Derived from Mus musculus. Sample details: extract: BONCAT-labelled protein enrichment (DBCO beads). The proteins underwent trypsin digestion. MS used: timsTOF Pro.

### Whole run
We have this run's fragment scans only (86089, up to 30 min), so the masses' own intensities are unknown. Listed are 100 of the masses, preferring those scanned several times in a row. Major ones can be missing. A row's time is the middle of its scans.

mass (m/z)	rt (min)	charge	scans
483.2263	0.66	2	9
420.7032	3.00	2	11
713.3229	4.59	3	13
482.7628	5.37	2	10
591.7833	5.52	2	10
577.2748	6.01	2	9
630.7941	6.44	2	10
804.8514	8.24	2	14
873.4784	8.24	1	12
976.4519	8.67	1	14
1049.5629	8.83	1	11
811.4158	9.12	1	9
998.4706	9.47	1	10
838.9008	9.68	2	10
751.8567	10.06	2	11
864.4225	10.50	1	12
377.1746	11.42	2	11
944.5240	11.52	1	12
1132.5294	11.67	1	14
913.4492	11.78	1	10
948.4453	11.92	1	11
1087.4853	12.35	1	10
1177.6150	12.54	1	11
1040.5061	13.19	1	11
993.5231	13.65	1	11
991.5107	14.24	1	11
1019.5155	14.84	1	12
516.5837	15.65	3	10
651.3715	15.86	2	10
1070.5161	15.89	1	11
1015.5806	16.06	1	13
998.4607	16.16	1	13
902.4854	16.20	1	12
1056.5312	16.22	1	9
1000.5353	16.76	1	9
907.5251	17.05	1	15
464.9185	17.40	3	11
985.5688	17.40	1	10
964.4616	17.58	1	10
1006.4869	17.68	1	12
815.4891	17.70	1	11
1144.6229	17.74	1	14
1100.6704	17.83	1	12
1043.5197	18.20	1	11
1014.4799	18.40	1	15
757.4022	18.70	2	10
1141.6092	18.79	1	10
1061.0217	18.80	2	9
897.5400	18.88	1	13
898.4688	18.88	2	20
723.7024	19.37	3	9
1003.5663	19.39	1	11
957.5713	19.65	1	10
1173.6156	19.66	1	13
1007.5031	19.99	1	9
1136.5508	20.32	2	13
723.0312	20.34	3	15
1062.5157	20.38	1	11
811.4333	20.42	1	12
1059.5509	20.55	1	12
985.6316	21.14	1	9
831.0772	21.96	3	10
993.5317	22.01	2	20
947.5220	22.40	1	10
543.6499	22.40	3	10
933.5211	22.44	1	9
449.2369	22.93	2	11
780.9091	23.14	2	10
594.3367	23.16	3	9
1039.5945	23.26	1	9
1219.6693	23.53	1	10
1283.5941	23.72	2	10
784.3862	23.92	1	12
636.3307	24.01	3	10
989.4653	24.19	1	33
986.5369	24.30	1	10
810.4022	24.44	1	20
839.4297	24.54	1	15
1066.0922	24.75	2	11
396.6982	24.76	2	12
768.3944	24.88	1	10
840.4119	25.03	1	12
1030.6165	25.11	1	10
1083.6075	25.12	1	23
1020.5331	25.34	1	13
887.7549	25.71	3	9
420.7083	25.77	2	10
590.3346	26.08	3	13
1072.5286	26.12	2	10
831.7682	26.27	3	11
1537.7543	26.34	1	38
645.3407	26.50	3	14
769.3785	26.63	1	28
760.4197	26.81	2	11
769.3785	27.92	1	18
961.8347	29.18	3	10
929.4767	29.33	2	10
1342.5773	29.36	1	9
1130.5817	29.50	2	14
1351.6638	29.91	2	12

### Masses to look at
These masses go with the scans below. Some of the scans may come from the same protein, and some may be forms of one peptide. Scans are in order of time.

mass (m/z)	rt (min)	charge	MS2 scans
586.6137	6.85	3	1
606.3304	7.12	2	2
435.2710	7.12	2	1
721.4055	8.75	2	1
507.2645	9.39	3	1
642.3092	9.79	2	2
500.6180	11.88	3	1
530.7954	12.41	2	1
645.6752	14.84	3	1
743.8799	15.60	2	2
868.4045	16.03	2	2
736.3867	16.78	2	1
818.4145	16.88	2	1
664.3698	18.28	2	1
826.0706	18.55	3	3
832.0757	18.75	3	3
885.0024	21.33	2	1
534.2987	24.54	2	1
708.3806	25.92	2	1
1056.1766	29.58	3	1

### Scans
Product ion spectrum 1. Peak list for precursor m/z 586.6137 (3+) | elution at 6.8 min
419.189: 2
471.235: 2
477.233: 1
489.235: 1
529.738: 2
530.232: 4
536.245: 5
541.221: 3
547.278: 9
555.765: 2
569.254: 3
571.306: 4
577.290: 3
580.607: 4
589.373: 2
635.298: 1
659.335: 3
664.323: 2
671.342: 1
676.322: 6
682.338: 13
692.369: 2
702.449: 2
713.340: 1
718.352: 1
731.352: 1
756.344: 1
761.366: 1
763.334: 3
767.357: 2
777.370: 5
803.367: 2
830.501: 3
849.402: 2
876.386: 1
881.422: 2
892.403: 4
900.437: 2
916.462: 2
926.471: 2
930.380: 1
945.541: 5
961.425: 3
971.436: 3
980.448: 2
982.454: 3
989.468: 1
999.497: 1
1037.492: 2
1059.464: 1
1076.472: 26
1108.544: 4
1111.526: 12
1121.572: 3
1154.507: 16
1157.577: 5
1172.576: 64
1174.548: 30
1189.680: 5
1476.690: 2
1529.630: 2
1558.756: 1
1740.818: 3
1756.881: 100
Interpreted peaks: 419.189 -> y3 +EDR, 547.278 -> y4 +K, 676.322 -> y5 +E, 777.370 -> y6 +T, 892.403 -> y7 +D, 1076.472 -> y9 +PS, 659.335 -> y11^2 +KL, 569.254 -> b5, 682.338 -> b6 +L, 961.425 -> y8-H2O, 1059.464 -> y9-NH3, 529.738 -> y9-H2O^2, 530.232 -> y9-NH3^2, 664.323 -> b6-H2O, 849.402 -> b8-NH3, 580.607 -> p-H2O^3
First choice: [Glu->pyro-Glu]-EAEEKLPSDTEKEDR (0.65)
Source protein: Reticulon-4 (Rtn4, Q99P72), if the peptide is right

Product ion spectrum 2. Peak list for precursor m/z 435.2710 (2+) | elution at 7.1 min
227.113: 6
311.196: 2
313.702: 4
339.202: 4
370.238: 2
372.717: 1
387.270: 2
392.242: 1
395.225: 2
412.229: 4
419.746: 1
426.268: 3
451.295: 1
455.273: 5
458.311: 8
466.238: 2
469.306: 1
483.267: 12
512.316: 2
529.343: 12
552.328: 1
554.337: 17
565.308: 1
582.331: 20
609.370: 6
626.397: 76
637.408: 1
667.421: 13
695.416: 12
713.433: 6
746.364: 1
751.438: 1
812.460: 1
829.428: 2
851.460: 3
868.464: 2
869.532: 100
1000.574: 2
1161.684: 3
Interpreted peaks: 387.270 -> y3 +VLR, 458.311 -> y4 +A, 529.343 -> y5 +A, 626.397 -> y6 +P, 313.702 -> y6^2, 412.229 -> b4, 483.267 -> b5 +A, 582.331 -> b6 +V, 695.416 -> b7 +L, 512.316 -> y5-NH3, 609.370 -> y6-NH3, 227.113 -> b2-NH3, 466.238 -> b5-NH3, 565.308 -> b6-NH3, 339.202 -> b7-H2O^2, 455.273 -> a5, 554.337 -> a6, 667.421 -> a7, 426.268 -> p-H2O^2, 869.532 -> p
First choice: SRPAAVLR (0.99)
Source protein: Cell adhesion molecule 4 (Cadm4, Q8R464)

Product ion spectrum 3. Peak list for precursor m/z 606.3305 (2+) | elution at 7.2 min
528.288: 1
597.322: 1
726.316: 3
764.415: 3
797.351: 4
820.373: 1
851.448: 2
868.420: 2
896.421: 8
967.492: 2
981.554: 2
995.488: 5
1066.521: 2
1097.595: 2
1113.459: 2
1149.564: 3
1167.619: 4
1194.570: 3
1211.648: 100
Interpreted peaks: 528.288 -> y6, 981.554 -> y10, 764.415 -> y8-NH3, 851.448 -> y9-NH3, 597.322 -> p-H2O^2, 1211.648 -> p
First choice: TELSPRPGAAGR (0.60)
Source protein: Translation initiation factor eIF2B subunit delta (Eif2b4, Q61749), if the peptide is right

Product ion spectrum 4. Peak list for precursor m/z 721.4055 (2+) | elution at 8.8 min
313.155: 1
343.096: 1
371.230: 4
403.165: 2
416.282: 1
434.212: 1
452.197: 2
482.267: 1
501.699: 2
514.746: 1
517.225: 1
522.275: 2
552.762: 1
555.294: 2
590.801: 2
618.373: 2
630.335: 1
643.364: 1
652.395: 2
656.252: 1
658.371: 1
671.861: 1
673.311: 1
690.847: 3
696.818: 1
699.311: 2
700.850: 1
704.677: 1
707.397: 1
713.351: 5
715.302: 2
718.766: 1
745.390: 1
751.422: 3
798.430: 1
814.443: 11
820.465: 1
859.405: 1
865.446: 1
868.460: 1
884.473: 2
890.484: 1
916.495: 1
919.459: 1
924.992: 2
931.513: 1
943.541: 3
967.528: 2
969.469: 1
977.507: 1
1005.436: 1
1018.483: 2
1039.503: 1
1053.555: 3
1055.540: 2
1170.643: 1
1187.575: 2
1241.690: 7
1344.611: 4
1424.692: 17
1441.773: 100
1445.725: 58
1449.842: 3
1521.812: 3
Interpreted peaks: 814.443 -> y7, 1241.690 -> y11, 371.230 -> b4, 1053.555 -> y9-H2O, 482.267 -> b5-H2O, 707.397 -> b7-H2O
First choice: SIVAEKPSNQLQK (0.90)
Source protein: Endonuclease/exonuclease/phosphatase family domain-containing protein 1 (Eepd1, Q3TGW2)

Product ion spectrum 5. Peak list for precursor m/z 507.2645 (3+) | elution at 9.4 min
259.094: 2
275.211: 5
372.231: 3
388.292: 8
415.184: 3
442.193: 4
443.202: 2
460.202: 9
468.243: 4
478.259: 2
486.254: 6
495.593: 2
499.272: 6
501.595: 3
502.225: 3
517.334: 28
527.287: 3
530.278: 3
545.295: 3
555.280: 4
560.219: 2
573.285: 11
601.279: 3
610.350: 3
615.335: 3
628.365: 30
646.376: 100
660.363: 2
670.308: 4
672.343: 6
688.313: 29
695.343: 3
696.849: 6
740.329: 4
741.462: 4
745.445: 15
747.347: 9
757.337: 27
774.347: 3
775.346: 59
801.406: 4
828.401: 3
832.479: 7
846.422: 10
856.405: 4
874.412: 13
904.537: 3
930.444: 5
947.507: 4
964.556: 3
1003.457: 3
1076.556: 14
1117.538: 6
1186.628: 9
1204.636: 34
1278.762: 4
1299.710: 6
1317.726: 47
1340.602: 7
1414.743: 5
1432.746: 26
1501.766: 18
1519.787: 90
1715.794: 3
Interpreted peaks: 275.211 -> y2 +KK, 388.292 -> y3 +L, 517.334 -> y4 +E, 646.376 -> y5 +E, 745.445 -> y6 +V, 832.479 -> y7 +S, 947.507 -> y8 +D, 1076.556 -> y9 +E, 1204.636 -> y10 +K, 1317.726 -> y11 +L, 1432.746 -> y12 +D, 478.259 -> y12^3, 573.285 -> b5, 688.313 -> b6 +D, 775.346 -> b7 +S, 874.412 -> b8 +V, 1003.457 -> b9 +E, 502.225 -> b9^2, 628.365 -> y5-H2O, 1186.628 -> y10-H2O, 1299.710 -> y11-H2O, 1414.743 -> y12-H2O, 555.280 -> b5-H2O, 670.308 -> b6-H2O, 757.337 -> b7-H2O, 856.405 -> b8-H2O, 545.295 -> a5, 747.347 -> a7, 846.422 -> a8, 501.595 -> p-NH3^3, 1519.787 -> p, 259.094 -> int. EE, 460.202 -> int. KEDS, 486.254 -> int. DLKE
First choice: SDLKEDSVEELKK (0.99)
Source protein: RNA polymerase II-associated protein 3 (Rpap3, Q9D706)

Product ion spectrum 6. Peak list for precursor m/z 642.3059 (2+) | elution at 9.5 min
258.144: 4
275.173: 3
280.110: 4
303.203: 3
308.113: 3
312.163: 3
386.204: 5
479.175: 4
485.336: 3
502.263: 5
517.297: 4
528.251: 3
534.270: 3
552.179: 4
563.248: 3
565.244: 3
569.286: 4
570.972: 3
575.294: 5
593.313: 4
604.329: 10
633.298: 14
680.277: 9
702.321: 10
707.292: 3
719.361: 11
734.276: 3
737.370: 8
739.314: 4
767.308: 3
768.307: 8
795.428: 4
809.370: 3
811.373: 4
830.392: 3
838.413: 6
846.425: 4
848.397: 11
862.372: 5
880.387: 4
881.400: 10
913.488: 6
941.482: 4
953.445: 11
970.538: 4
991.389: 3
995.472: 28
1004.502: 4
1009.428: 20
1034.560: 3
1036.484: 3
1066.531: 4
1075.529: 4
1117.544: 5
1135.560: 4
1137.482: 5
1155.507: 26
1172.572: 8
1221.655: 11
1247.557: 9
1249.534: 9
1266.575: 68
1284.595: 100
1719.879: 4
Interpreted peaks: 275.173 -> y2 +QK, 517.297 -> y4 +LE, 604.329 -> y5 +S, 719.361 -> y6 +D, 848.397 -> y7 +E, 995.472 -> y8 +F, 1155.507 -> y9 +C[Carbamidomethyl], 565.244 -> b4, 680.277 -> b5 +D, 767.308 -> b6 +S, 880.387 -> b7 +L, 1009.428 -> b8 +E, 1137.482 -> b9 +Q, 258.144 -> y2-NH3, 386.204 -> y3-H2O, 702.321 -> y6-NH3, 830.392 -> y7-H2O, 862.372 -> b7-H2O, 633.298 -> p-H2O^2, 479.175 -> int. FEDS, 552.179 -> int. C[Carbamidomethyl]FED
First choice: KC[Carbamidomethyl]FEDSLEQK (0.99)
Source protein: Reticulon-4 (Rtn4, Q99P72)

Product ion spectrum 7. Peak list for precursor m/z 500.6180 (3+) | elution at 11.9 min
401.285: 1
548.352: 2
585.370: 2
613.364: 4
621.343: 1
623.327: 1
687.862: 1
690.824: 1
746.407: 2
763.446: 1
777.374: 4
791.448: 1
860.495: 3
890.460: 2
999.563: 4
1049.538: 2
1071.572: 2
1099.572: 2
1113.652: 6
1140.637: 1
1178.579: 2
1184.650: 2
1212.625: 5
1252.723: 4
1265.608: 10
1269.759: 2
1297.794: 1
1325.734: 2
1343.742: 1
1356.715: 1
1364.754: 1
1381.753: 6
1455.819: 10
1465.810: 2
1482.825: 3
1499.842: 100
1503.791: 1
Interpreted peaks: 401.285 -> y3 +IIR, 548.352 -> y4 +F, 763.446 -> y6 +NT, 860.495 -> y7 +P, 1113.652 -> y9 +PR, 1269.759 -> y10 +R, 1099.572 -> b9, 1212.625 -> b10 +I, 1325.734 -> b11 +I, 746.407 -> y6-NH3, 999.563 -> y8-NH3, 1252.723 -> y10-NH3, 1381.753 -> y11-NH3, 623.327 -> b5-NH3, 1071.572 -> a9, 1184.650 -> a10, 1499.842 -> p
First choice: TERPRPNTFIIR (0.99)
Source protein: RAC-alpha serine/threonine-protein kinase (Akt1, P31750)

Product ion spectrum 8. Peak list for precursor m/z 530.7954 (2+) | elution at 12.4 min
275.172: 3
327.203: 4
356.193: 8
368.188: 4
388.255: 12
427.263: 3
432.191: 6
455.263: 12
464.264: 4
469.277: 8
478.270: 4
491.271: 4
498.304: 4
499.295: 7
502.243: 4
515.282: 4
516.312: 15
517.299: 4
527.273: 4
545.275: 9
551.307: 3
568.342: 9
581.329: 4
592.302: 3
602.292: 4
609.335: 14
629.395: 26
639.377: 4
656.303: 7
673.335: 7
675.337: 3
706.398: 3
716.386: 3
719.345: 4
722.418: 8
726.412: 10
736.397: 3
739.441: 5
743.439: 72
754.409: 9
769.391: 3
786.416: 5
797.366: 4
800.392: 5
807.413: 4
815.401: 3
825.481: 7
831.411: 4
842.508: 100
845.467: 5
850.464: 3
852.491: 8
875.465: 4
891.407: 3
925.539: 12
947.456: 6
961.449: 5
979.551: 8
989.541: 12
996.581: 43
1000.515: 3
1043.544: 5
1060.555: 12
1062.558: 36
Interpreted peaks: 275.172 -> y2 +QK, 388.255 -> y3 +I, 516.312 -> y4 +Q, 629.395 -> y5 +L, 743.439 -> y6 +N, 842.508 -> y7 +V, 989.541 -> y8 +M[Oxidation], 432.191 -> b4, 545.275 -> b5 +L, 673.335 -> b6 +Q, 786.416 -> b7 +I, 498.304 -> y4-H2O, 726.412 -> y6-NH3, 825.481 -> y7-NH3, 925.539 -> y8-CH4SO, 609.335 -> b6-CH4SO, 656.303 -> b6-NH3, 722.418 -> b7-CH4SO, 769.391 -> b7-NH3, 327.203 -> int. VNL, 356.193 -> int. NLQ, 455.263 -> int. VNLQ, 469.277 -> int. NLQI
First choice: AM[Oxidation]VNLQIQK (0.99)
Source protein: CDGSH iron-sulfur domain-containing protein 1 (Cisd1, Q91WS0)

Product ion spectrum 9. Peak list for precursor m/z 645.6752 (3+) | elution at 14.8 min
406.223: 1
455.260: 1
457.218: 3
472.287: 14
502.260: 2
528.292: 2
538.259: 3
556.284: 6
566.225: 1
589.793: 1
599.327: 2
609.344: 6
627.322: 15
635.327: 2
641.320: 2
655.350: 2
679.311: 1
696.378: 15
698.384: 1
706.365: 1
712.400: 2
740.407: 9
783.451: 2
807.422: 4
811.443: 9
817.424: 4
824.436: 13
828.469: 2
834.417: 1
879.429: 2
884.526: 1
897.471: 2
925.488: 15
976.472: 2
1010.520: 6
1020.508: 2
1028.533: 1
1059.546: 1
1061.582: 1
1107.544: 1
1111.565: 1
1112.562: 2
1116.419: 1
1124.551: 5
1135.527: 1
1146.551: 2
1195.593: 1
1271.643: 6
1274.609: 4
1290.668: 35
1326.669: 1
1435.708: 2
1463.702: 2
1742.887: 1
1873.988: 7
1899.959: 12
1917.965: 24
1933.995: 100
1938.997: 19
Interpreted peaks: 472.287 -> y4, 609.344 -> y5 +H, 696.378 -> y6 +S, 824.436 -> y7 +Q, 1010.520 -> y8 +W, 1124.551 -> y9 +N, 1195.593 -> y10 +A, 457.218 -> b4, 556.284 -> b5 +V, 627.322 -> b6 +A, 740.407 -> b7 +L, 811.443 -> b8 +A, 406.223 -> b8^2, 925.488 -> b9 +N, 1111.565 -> b10 +W, 1326.669 -> b12 +QS, 1463.702 -> b13 +H, 455.260 -> y4-NH3, 807.422 -> y7-NH3, 1107.544 -> y9-NH3, 589.793 -> y10-NH3^2, 1290.668 -> y11-H2O, 1742.887 -> b16-H2O, 528.292 -> a5, 599.327 -> a6, 783.451 -> a8
First choice: RGDQVALANWQSHPSLR (0.99)
Source protein: Translation initiation factor eIF2B subunit delta (Eif2b4, Q61749)

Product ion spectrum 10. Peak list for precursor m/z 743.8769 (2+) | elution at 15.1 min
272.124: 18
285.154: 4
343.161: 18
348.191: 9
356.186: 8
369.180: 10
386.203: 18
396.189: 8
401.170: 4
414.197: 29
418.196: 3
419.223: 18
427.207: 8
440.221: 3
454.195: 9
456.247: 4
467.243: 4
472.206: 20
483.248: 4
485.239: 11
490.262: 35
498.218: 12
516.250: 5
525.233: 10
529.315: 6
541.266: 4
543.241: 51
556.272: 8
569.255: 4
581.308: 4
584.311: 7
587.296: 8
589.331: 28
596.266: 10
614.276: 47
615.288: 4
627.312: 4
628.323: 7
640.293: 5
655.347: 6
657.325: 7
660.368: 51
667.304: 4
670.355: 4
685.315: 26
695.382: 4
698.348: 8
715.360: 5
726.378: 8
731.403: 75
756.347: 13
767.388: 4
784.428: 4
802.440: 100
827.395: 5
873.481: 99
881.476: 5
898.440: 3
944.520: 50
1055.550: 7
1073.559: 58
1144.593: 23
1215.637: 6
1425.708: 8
Interpreted peaks: 348.191 -> y4, 419.223 -> y5 +A, 490.262 -> y6 +A, 589.331 -> y7 +V, 660.368 -> y8 +A, 731.403 -> y9 +A, 802.440 -> y10 +A, 873.481 -> y11 +A, 944.520 -> y12 +A, 1073.559 -> y13 +E, 1144.593 -> y14 +A, 1215.637 -> y15 +A, 272.124 -> b3 +AAE, 343.161 -> b4 +A, 414.197 -> b5 +A, 543.241 -> b6 +E, 614.276 -> b7 +A, 685.315 -> b8 +A, 756.347 -> b9 +A, 827.395 -> b10 +A, 898.440 -> b11 +A, 784.428 -> y10-H2O, 1055.550 -> y13-H2O, 396.189 -> b5-H2O, 525.233 -> b6-H2O, 596.266 -> b7-H2O, 667.304 -> b8-H2O, 386.203 -> a5, 657.325 -> a8, 285.154 -> int. AAAA, 401.170 -> int. EAAE
First choice: AAEAAEAAAAAVAAGSGK (0.99)
Source protein: Zinc finger TRAF-type-containing protein 1 (Zftraf1, P0DW87)

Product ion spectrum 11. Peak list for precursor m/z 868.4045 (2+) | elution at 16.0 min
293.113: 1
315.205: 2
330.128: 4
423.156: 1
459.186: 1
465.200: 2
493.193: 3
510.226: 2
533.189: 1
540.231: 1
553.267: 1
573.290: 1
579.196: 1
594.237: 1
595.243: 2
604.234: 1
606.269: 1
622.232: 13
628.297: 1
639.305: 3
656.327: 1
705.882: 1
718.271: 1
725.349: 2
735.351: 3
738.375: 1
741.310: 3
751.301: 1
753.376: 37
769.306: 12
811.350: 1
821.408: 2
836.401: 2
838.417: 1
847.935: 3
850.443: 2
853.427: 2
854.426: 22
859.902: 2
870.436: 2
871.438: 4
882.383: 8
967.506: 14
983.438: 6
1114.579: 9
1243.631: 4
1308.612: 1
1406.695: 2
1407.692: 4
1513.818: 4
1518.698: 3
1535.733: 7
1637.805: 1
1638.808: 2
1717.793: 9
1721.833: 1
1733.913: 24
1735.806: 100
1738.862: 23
Interpreted peaks: no assignments
First choice: unidentified

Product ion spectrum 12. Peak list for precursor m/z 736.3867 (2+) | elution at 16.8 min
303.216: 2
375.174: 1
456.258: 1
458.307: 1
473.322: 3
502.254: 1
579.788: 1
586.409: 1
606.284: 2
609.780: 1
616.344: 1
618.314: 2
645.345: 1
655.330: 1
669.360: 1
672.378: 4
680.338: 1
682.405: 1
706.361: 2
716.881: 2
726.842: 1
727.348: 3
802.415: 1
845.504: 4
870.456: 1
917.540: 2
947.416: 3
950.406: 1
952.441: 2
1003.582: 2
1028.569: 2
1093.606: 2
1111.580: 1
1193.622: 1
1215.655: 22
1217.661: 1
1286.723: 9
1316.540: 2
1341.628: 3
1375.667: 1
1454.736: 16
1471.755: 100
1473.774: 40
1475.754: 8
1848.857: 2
Interpreted peaks: 303.216 -> y2 +RK, 473.322 -> y4 +GL, 586.409 -> y5 +I, 845.504 -> y7 +C[Carbamidomethyl]V, 1003.582 -> y9 +SA, 1215.655 -> y11 +PD
First choice: ANAPDSAC[Carbamidomethyl]VIGLRK (0.80)
Source protein: ATP-dependent 6-phosphofructokinase, liver type (Pfkl, P12382), if the peptide is right

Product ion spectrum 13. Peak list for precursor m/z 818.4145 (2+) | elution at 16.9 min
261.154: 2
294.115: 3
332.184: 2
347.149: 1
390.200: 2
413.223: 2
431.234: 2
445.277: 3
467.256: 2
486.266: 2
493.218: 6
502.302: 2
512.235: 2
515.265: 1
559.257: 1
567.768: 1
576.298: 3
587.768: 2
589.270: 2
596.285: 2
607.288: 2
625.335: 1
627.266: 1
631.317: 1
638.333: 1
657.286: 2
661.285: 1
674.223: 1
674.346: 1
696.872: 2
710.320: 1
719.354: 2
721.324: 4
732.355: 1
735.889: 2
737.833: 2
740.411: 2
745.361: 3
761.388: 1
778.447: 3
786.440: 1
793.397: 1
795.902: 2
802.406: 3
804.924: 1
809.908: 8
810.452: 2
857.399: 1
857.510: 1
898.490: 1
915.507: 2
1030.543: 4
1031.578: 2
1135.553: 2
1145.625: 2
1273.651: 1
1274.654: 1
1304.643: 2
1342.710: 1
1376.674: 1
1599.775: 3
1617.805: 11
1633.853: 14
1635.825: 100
Interpreted peaks: 261.154 -> y2 +NK, 445.277 -> y4 +LA, 502.302 -> y5 +G, 778.447 -> y7 +YL, 915.507 -> y8 +H, 1030.543 -> y9 +D, 1342.710 -> y12 +AQI, 735.889 -> y13^2 +Q, 294.115 -> b2 +[Formyl]-HQ, 493.218 -> b4 +AQ, 721.324 -> b6 +ID, 567.768 -> b9^2 +HYL, 596.285 -> b10^2 +G, 1304.643 -> b11 +L, 745.361 -> b13^2 +AN, 898.490 -> y8-NH3, 347.149 -> b3-H2O, 589.270 -> b5-NH3, 559.257 -> b9-NH3^2, 587.768 -> b10-NH3^2, 809.908 -> p-NH3^2, 1635.825 -> p
First choice: [Formyl]-HQAQIDHYLGLANK (0.85)
Source protein: Reticulon-4 (Rtn4, Q99P72)

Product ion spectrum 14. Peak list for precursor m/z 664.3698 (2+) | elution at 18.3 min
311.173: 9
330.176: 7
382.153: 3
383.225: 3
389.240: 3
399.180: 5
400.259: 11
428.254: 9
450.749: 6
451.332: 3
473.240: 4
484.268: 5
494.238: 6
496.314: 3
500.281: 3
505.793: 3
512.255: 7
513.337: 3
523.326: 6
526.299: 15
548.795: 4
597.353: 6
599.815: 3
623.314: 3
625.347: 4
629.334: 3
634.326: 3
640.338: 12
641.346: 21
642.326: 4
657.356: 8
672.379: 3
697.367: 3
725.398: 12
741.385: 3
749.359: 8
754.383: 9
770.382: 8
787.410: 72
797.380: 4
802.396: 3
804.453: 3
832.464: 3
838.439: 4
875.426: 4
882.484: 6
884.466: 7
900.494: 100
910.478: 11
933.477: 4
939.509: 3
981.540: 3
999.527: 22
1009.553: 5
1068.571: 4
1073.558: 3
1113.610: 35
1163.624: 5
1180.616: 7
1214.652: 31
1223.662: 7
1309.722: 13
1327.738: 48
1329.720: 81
Interpreted peaks: 389.240 -> y3 +LEK, 526.299 -> y4 +H, 640.338 -> y5 +N, 787.410 -> y6 +F, 900.494 -> y7 +L, 450.749 -> y7^2, 500.281 -> y8^2 +V, 1113.610 -> y9 +N, 1214.652 -> y10 +T, 428.254 -> b4, 939.509 -> b8, 623.314 -> y5-NH3, 770.382 -> y6-NH3, 882.484 -> y7-H2O, 981.540 -> y8-H2O, 548.795 -> y9-NH3^2, 311.173 -> b3-H2O, 523.326 -> b5-H2O, 1163.624 -> b10-H2O, 1327.738 -> p, 399.180 -> int. FNH, 494.238 -> int. NHLE
First choice: LTNVLFNHLEK (0.99)
Source protein: RNA polymerase II-associated protein 3 (Rpap3, Q9D706)

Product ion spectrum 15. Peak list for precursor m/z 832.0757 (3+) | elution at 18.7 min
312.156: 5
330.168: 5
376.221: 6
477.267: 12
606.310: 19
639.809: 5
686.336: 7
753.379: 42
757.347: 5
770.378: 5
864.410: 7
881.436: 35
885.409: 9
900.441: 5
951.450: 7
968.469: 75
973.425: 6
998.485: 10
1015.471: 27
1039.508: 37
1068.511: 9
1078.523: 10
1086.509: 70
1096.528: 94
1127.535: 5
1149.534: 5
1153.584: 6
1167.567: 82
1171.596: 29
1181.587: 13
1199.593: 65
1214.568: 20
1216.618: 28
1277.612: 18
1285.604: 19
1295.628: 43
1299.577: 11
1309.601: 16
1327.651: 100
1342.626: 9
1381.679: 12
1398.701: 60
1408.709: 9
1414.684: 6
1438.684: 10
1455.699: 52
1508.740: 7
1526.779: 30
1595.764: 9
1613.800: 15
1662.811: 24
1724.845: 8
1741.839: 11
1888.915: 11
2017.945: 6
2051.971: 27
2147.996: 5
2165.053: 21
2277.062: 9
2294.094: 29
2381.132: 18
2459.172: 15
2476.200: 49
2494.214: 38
Interpreted peaks: 376.221 -> y4, 477.267 -> y5 +T, 606.310 -> y6 +E, 753.379 -> y7 +F, 881.436 -> y8 +Q, 968.469 -> y9 +S, 1039.508 -> y10 +A, 1096.528 -> y11 +G, 1167.567 -> y12 +A, 1295.628 -> y13 +Q, 1408.709 -> y14 +L, 2051.971 -> y20, 2165.053 -> y21 +L, 2294.094 -> y22 +E, 2381.132 -> y23 +S, 330.168 -> b3 +LSE, 900.441 -> b8, 1015.471 -> b9 +D, 1086.509 -> b10 +A, 1199.593 -> b11 +L, 1327.651 -> b12 +Q, 1398.701 -> b13 +A, 1455.699 -> b14 +G, 1741.839 -> b17 +ASQ, 1888.915 -> b18 +F, 2017.945 -> b19 +E, 2277.062 -> b22 +TSA, 864.410 -> y8-NH3, 951.450 -> y9-NH3, 1078.523 -> y11-H2O, 1277.612 -> y13-H2O, 639.809 -> y13-NH3^2, 312.156 -> b3-H2O, 1181.587 -> b11-H2O, 1438.684 -> b14-NH3, 1508.740 -> b15-H2O, 1595.764 -> b16-H2O, 1171.596 -> a11, 2494.214 -> p
First choice: LSELDDRADALQAGASQFETSAAK (0.99)
Source protein: Vesicle-associated membrane protein 3 (Vamp3, P63024) (or a close relative)

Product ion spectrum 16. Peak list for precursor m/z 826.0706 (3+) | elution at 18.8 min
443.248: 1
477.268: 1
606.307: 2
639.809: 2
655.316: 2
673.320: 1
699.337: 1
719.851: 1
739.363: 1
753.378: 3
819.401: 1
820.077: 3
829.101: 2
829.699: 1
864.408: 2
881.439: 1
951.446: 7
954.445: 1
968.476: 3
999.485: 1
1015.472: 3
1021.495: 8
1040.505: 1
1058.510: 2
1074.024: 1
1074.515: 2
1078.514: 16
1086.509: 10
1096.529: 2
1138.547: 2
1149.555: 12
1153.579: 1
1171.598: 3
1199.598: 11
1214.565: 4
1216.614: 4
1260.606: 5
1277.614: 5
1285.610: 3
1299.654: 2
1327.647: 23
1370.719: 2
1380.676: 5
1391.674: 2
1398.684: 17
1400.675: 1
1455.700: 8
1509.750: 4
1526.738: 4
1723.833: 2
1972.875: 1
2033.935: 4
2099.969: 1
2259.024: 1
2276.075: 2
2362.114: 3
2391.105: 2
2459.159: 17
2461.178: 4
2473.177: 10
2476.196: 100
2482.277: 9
Against scan 15, this peptide measures about 18.02 Da lighter. Shared peaks include scan 15's b11, b12, b13, b14, y5, y6, y7 and y8. Shifted by that mass: that scan's b17 to 1723.833, b22 to 2259.024, y10 to 1021.495, y11 to 1078.514, y12 to 1149.555.
Interpreted peaks: 477.268 -> y5, 606.307 -> y6 +E, 753.378 -> y7 +F, 881.439 -> y8 +Q, 1021.495 -> y10 +AS[Dehydrated], 1078.514 -> y11 +G, 1149.555 -> y12 +A, 1277.614 -> y13 +Q, 2033.935 -> y20, 1074.024 -> y21^2 +L, 2276.075 -> y22 +E, 1138.547 -> y22^2, 443.248 -> b4, 1015.472 -> b9, 1086.509 -> b10 +A, 1199.598 -> b11 +L, 1327.647 -> b12 +Q, 1398.684 -> b13 +A, 1455.700 -> b14 +G, 1526.738 -> b15 +A, 1723.833 -> b17 +S[Dehydrated]Q, 2259.024 -> b22, 864.408 -> y8-NH3, 1260.606 -> y13-NH3, 951.446 -> y19-NH3^2, 655.316 -> b12-H2O^2, 1380.676 -> b13-H2O, 719.851 -> b14-NH3^2, 1058.510 -> a10, 1171.598 -> a11, 1299.654 -> a12, 820.077 -> p-H2O^3, 2476.196 -> p
First choice: LSELDDRADALQAGAS[Dehydrated]QFETSAAK (0.80)
Source protein: Vesicle-associated membrane protein 3 (Vamp3, P63024) (or a close relative), if the peptide is right

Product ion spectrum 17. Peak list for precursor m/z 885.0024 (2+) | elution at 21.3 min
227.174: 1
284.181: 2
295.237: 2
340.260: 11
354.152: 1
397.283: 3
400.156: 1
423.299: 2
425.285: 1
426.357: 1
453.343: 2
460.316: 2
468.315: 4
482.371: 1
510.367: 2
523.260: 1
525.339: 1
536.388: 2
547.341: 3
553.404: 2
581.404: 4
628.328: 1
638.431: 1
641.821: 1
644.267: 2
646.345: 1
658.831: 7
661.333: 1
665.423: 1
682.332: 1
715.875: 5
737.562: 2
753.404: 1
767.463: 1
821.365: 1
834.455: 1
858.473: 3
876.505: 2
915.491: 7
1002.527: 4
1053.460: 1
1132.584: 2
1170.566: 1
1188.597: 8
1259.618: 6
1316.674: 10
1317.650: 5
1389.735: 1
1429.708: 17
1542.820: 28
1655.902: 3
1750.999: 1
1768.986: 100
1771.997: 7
Interpreted peaks: 646.345 -> y5, 1002.527 -> y8 +LDK, 1542.820 -> y13, 1655.902 -> y14 +L, 227.174 -> b2 +LL, 397.283 -> b4 +AV, 525.339 -> b5 +Q, 767.463 -> b7 +EL, 628.328 -> y5-H2O, 876.505 -> p-NH3^2, 1768.986 -> p
First choice: LLAVQELLDKEALE[Carbamidomethyl]K (0.20); else LLAVQELLDKE[Carbamidomethyl]ALEK (0.15)
Positional isomers that this scan does not fully resolve.
Source protein: Endonuclease/exonuclease/phosphatase family domain-containing protein 1 (Eepd1, Q3TGW2), if the peptide is right

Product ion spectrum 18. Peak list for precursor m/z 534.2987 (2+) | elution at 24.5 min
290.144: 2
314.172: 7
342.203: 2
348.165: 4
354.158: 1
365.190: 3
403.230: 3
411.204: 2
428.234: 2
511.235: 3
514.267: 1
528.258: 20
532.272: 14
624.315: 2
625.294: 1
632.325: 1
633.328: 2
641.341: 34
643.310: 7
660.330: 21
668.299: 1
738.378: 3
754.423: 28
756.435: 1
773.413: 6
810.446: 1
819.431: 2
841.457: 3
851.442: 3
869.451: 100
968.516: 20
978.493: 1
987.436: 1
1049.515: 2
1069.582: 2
Interpreted peaks: 365.190 -> y2 +W[Trp->Kynurenin]R, 528.258 -> y3 +Y, 641.341 -> y4 +L, 754.423 -> y5 +L, 869.451 -> y6 +D, 968.516 -> y7 +V, 314.172 -> b3 +VVD, 348.165 -> y2-NH3, 511.235 -> y3-NH3, 624.315 -> y4-NH3, 851.442 -> y6-H2O, 342.203 -> int. DLL
First choice: VVDLLYW[Trp->Kynurenin]R (0.90)
Source protein: Reticulon-4 (Rtn4, Q99P72)

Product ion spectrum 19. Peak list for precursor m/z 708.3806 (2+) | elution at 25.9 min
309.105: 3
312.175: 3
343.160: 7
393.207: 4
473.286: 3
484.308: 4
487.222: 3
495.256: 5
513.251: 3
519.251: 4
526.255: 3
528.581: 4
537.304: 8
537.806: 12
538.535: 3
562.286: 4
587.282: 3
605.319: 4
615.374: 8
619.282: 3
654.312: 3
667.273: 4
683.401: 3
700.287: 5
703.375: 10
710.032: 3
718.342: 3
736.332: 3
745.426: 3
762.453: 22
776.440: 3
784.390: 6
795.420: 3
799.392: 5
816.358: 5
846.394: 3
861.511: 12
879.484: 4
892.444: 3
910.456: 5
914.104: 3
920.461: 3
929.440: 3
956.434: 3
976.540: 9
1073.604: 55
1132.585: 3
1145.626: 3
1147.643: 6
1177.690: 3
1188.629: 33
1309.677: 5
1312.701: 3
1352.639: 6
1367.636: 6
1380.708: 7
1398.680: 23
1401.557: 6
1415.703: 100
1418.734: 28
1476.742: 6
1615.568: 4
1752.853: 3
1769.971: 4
Interpreted peaks: 615.374 -> y5, 762.453 -> y6 +F, 861.511 -> y7 +V, 976.540 -> y8 +D, 1073.604 -> y9 +P, 537.304 -> y9^2, 1188.629 -> y10 +D, 343.160 -> b3 +NLD, 654.312 -> b6 +PDV, 484.308 -> y4-NH3, 745.426 -> y6-NH3
First choice: NLDPDVFNQIIK (0.99)
Source protein: RNA polymerase II-associated protein 3 (Rpap3, Q9D706)

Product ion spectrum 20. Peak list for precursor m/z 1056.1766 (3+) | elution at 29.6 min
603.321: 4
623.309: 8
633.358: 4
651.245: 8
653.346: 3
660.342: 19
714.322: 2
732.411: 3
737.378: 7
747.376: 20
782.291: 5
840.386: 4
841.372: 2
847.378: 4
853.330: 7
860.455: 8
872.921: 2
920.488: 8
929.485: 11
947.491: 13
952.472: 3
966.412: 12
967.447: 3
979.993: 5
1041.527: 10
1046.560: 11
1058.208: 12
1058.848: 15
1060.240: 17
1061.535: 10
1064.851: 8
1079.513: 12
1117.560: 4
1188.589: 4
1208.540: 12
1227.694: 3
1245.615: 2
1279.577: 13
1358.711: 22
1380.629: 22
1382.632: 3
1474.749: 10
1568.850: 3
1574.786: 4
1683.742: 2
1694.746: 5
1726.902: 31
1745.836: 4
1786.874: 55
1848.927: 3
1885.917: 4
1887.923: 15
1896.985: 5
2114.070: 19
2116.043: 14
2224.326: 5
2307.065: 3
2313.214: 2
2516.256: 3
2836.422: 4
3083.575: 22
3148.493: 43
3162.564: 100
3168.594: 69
Interpreted peaks: 603.321 -> y5, 660.342 -> y6 +G, 747.376 -> y7 +S, 860.455 -> y8 +L, 947.491 -> y9 +S, 1046.560 -> y10 +V, 737.378 -> y14^2, 1574.786 -> y15 +T, 1786.874 -> y17 +PD, 1887.923 -> y18 +T, 979.993 -> y19^2 +A, 2516.256 -> y24, 651.245 -> b6, 782.291 -> b7 +M, 853.330 -> b8 +A, 966.412 -> b9 +L, 1208.540 -> b11 +LE, 1279.577 -> b12 +A, 1380.629 -> b13 +T, 2307.065 -> b22, 929.485 -> y9-H2O
First choice: M[Oxidation]GM[Oxidation]EAVMALLEATPDTPAC[Carbamidomethyl]VVSLSGNQSVR (0.95)
Source protein: ATP-dependent 6-phosphofructokinase, liver type (Pfkl, P12382)

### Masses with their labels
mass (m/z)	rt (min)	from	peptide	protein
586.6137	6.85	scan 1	[Glu->pyro-Glu]-EAEEKLPSDTEKEDR (uncertain)	Rtn4, if the peptide is right
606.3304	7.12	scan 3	TELSPRPGAAGR (uncertain)	Eif2b4, if the peptide is right
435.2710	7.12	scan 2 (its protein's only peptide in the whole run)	SRPAAVLR	Cadm4 (rests on one peptide)
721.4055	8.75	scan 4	SIVAEKPSNQLQK	Eepd1
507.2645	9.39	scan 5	SDLKEDSVEELKK	Rpap3
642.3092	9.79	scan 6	KC[Carbamidomethyl]FEDSLEQK	Rtn4
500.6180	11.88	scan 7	TERPRPNTFIIR	Akt1
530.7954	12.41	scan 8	AM[Oxidation]VNLQIQK	Cisd1
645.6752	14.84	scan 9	RGDQVALANWQSHPSLR	Eif2b4
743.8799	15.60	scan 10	AAEAAEAAAAAVAAGSGK	Zftraf1
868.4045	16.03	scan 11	unlabelled	-
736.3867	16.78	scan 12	ANAPDSAC[Carbamidomethyl]VIGLRK (uncertain)	Pfkl, if the peptide is right
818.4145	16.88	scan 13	[Formyl]-HQAQIDHYLGLANK	Rtn4
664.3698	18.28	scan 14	LTNVLFNHLEK	Rpap3
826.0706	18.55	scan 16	LSELDDRADALQAGAS[Dehydrated]QFETSAAK (uncertain)	Vamp3 (or a close relative), if the peptide is right
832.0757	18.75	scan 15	LSELDDRADALQAGASQFETSAAK	Vamp3 (or a close relative)
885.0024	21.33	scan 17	LLAVQELLDKEALE[Carbamidomethyl]K (only a guess)	Eepd1, if the peptide is right
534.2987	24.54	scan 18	VVDLLYW[Trp->Kynurenin]R	Rtn4
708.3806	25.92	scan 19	NLDPDVFNQIIK	Rpap3
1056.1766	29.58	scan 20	M[Oxidation]GM[Oxidation]EAVMALLEATPDTPAC[Carbamidomethyl]VVSLSGNQSVR	Pfkl

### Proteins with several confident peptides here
- Scans 5, 14 and 19: 3 peptides of RNA polymerase II-associated protein 3 (Rpap3, Q9D706). These scans cover residues 580-591 and 633-656 of its 660 residues.
- Scans 6, 13 and 18: 3 peptides of Reticulon-4 (Rtn4, Q99P72). These scans cover residues 403-412, 975-982 and 1128-1141 of its 1162 residues. Scan 1 may belong here too.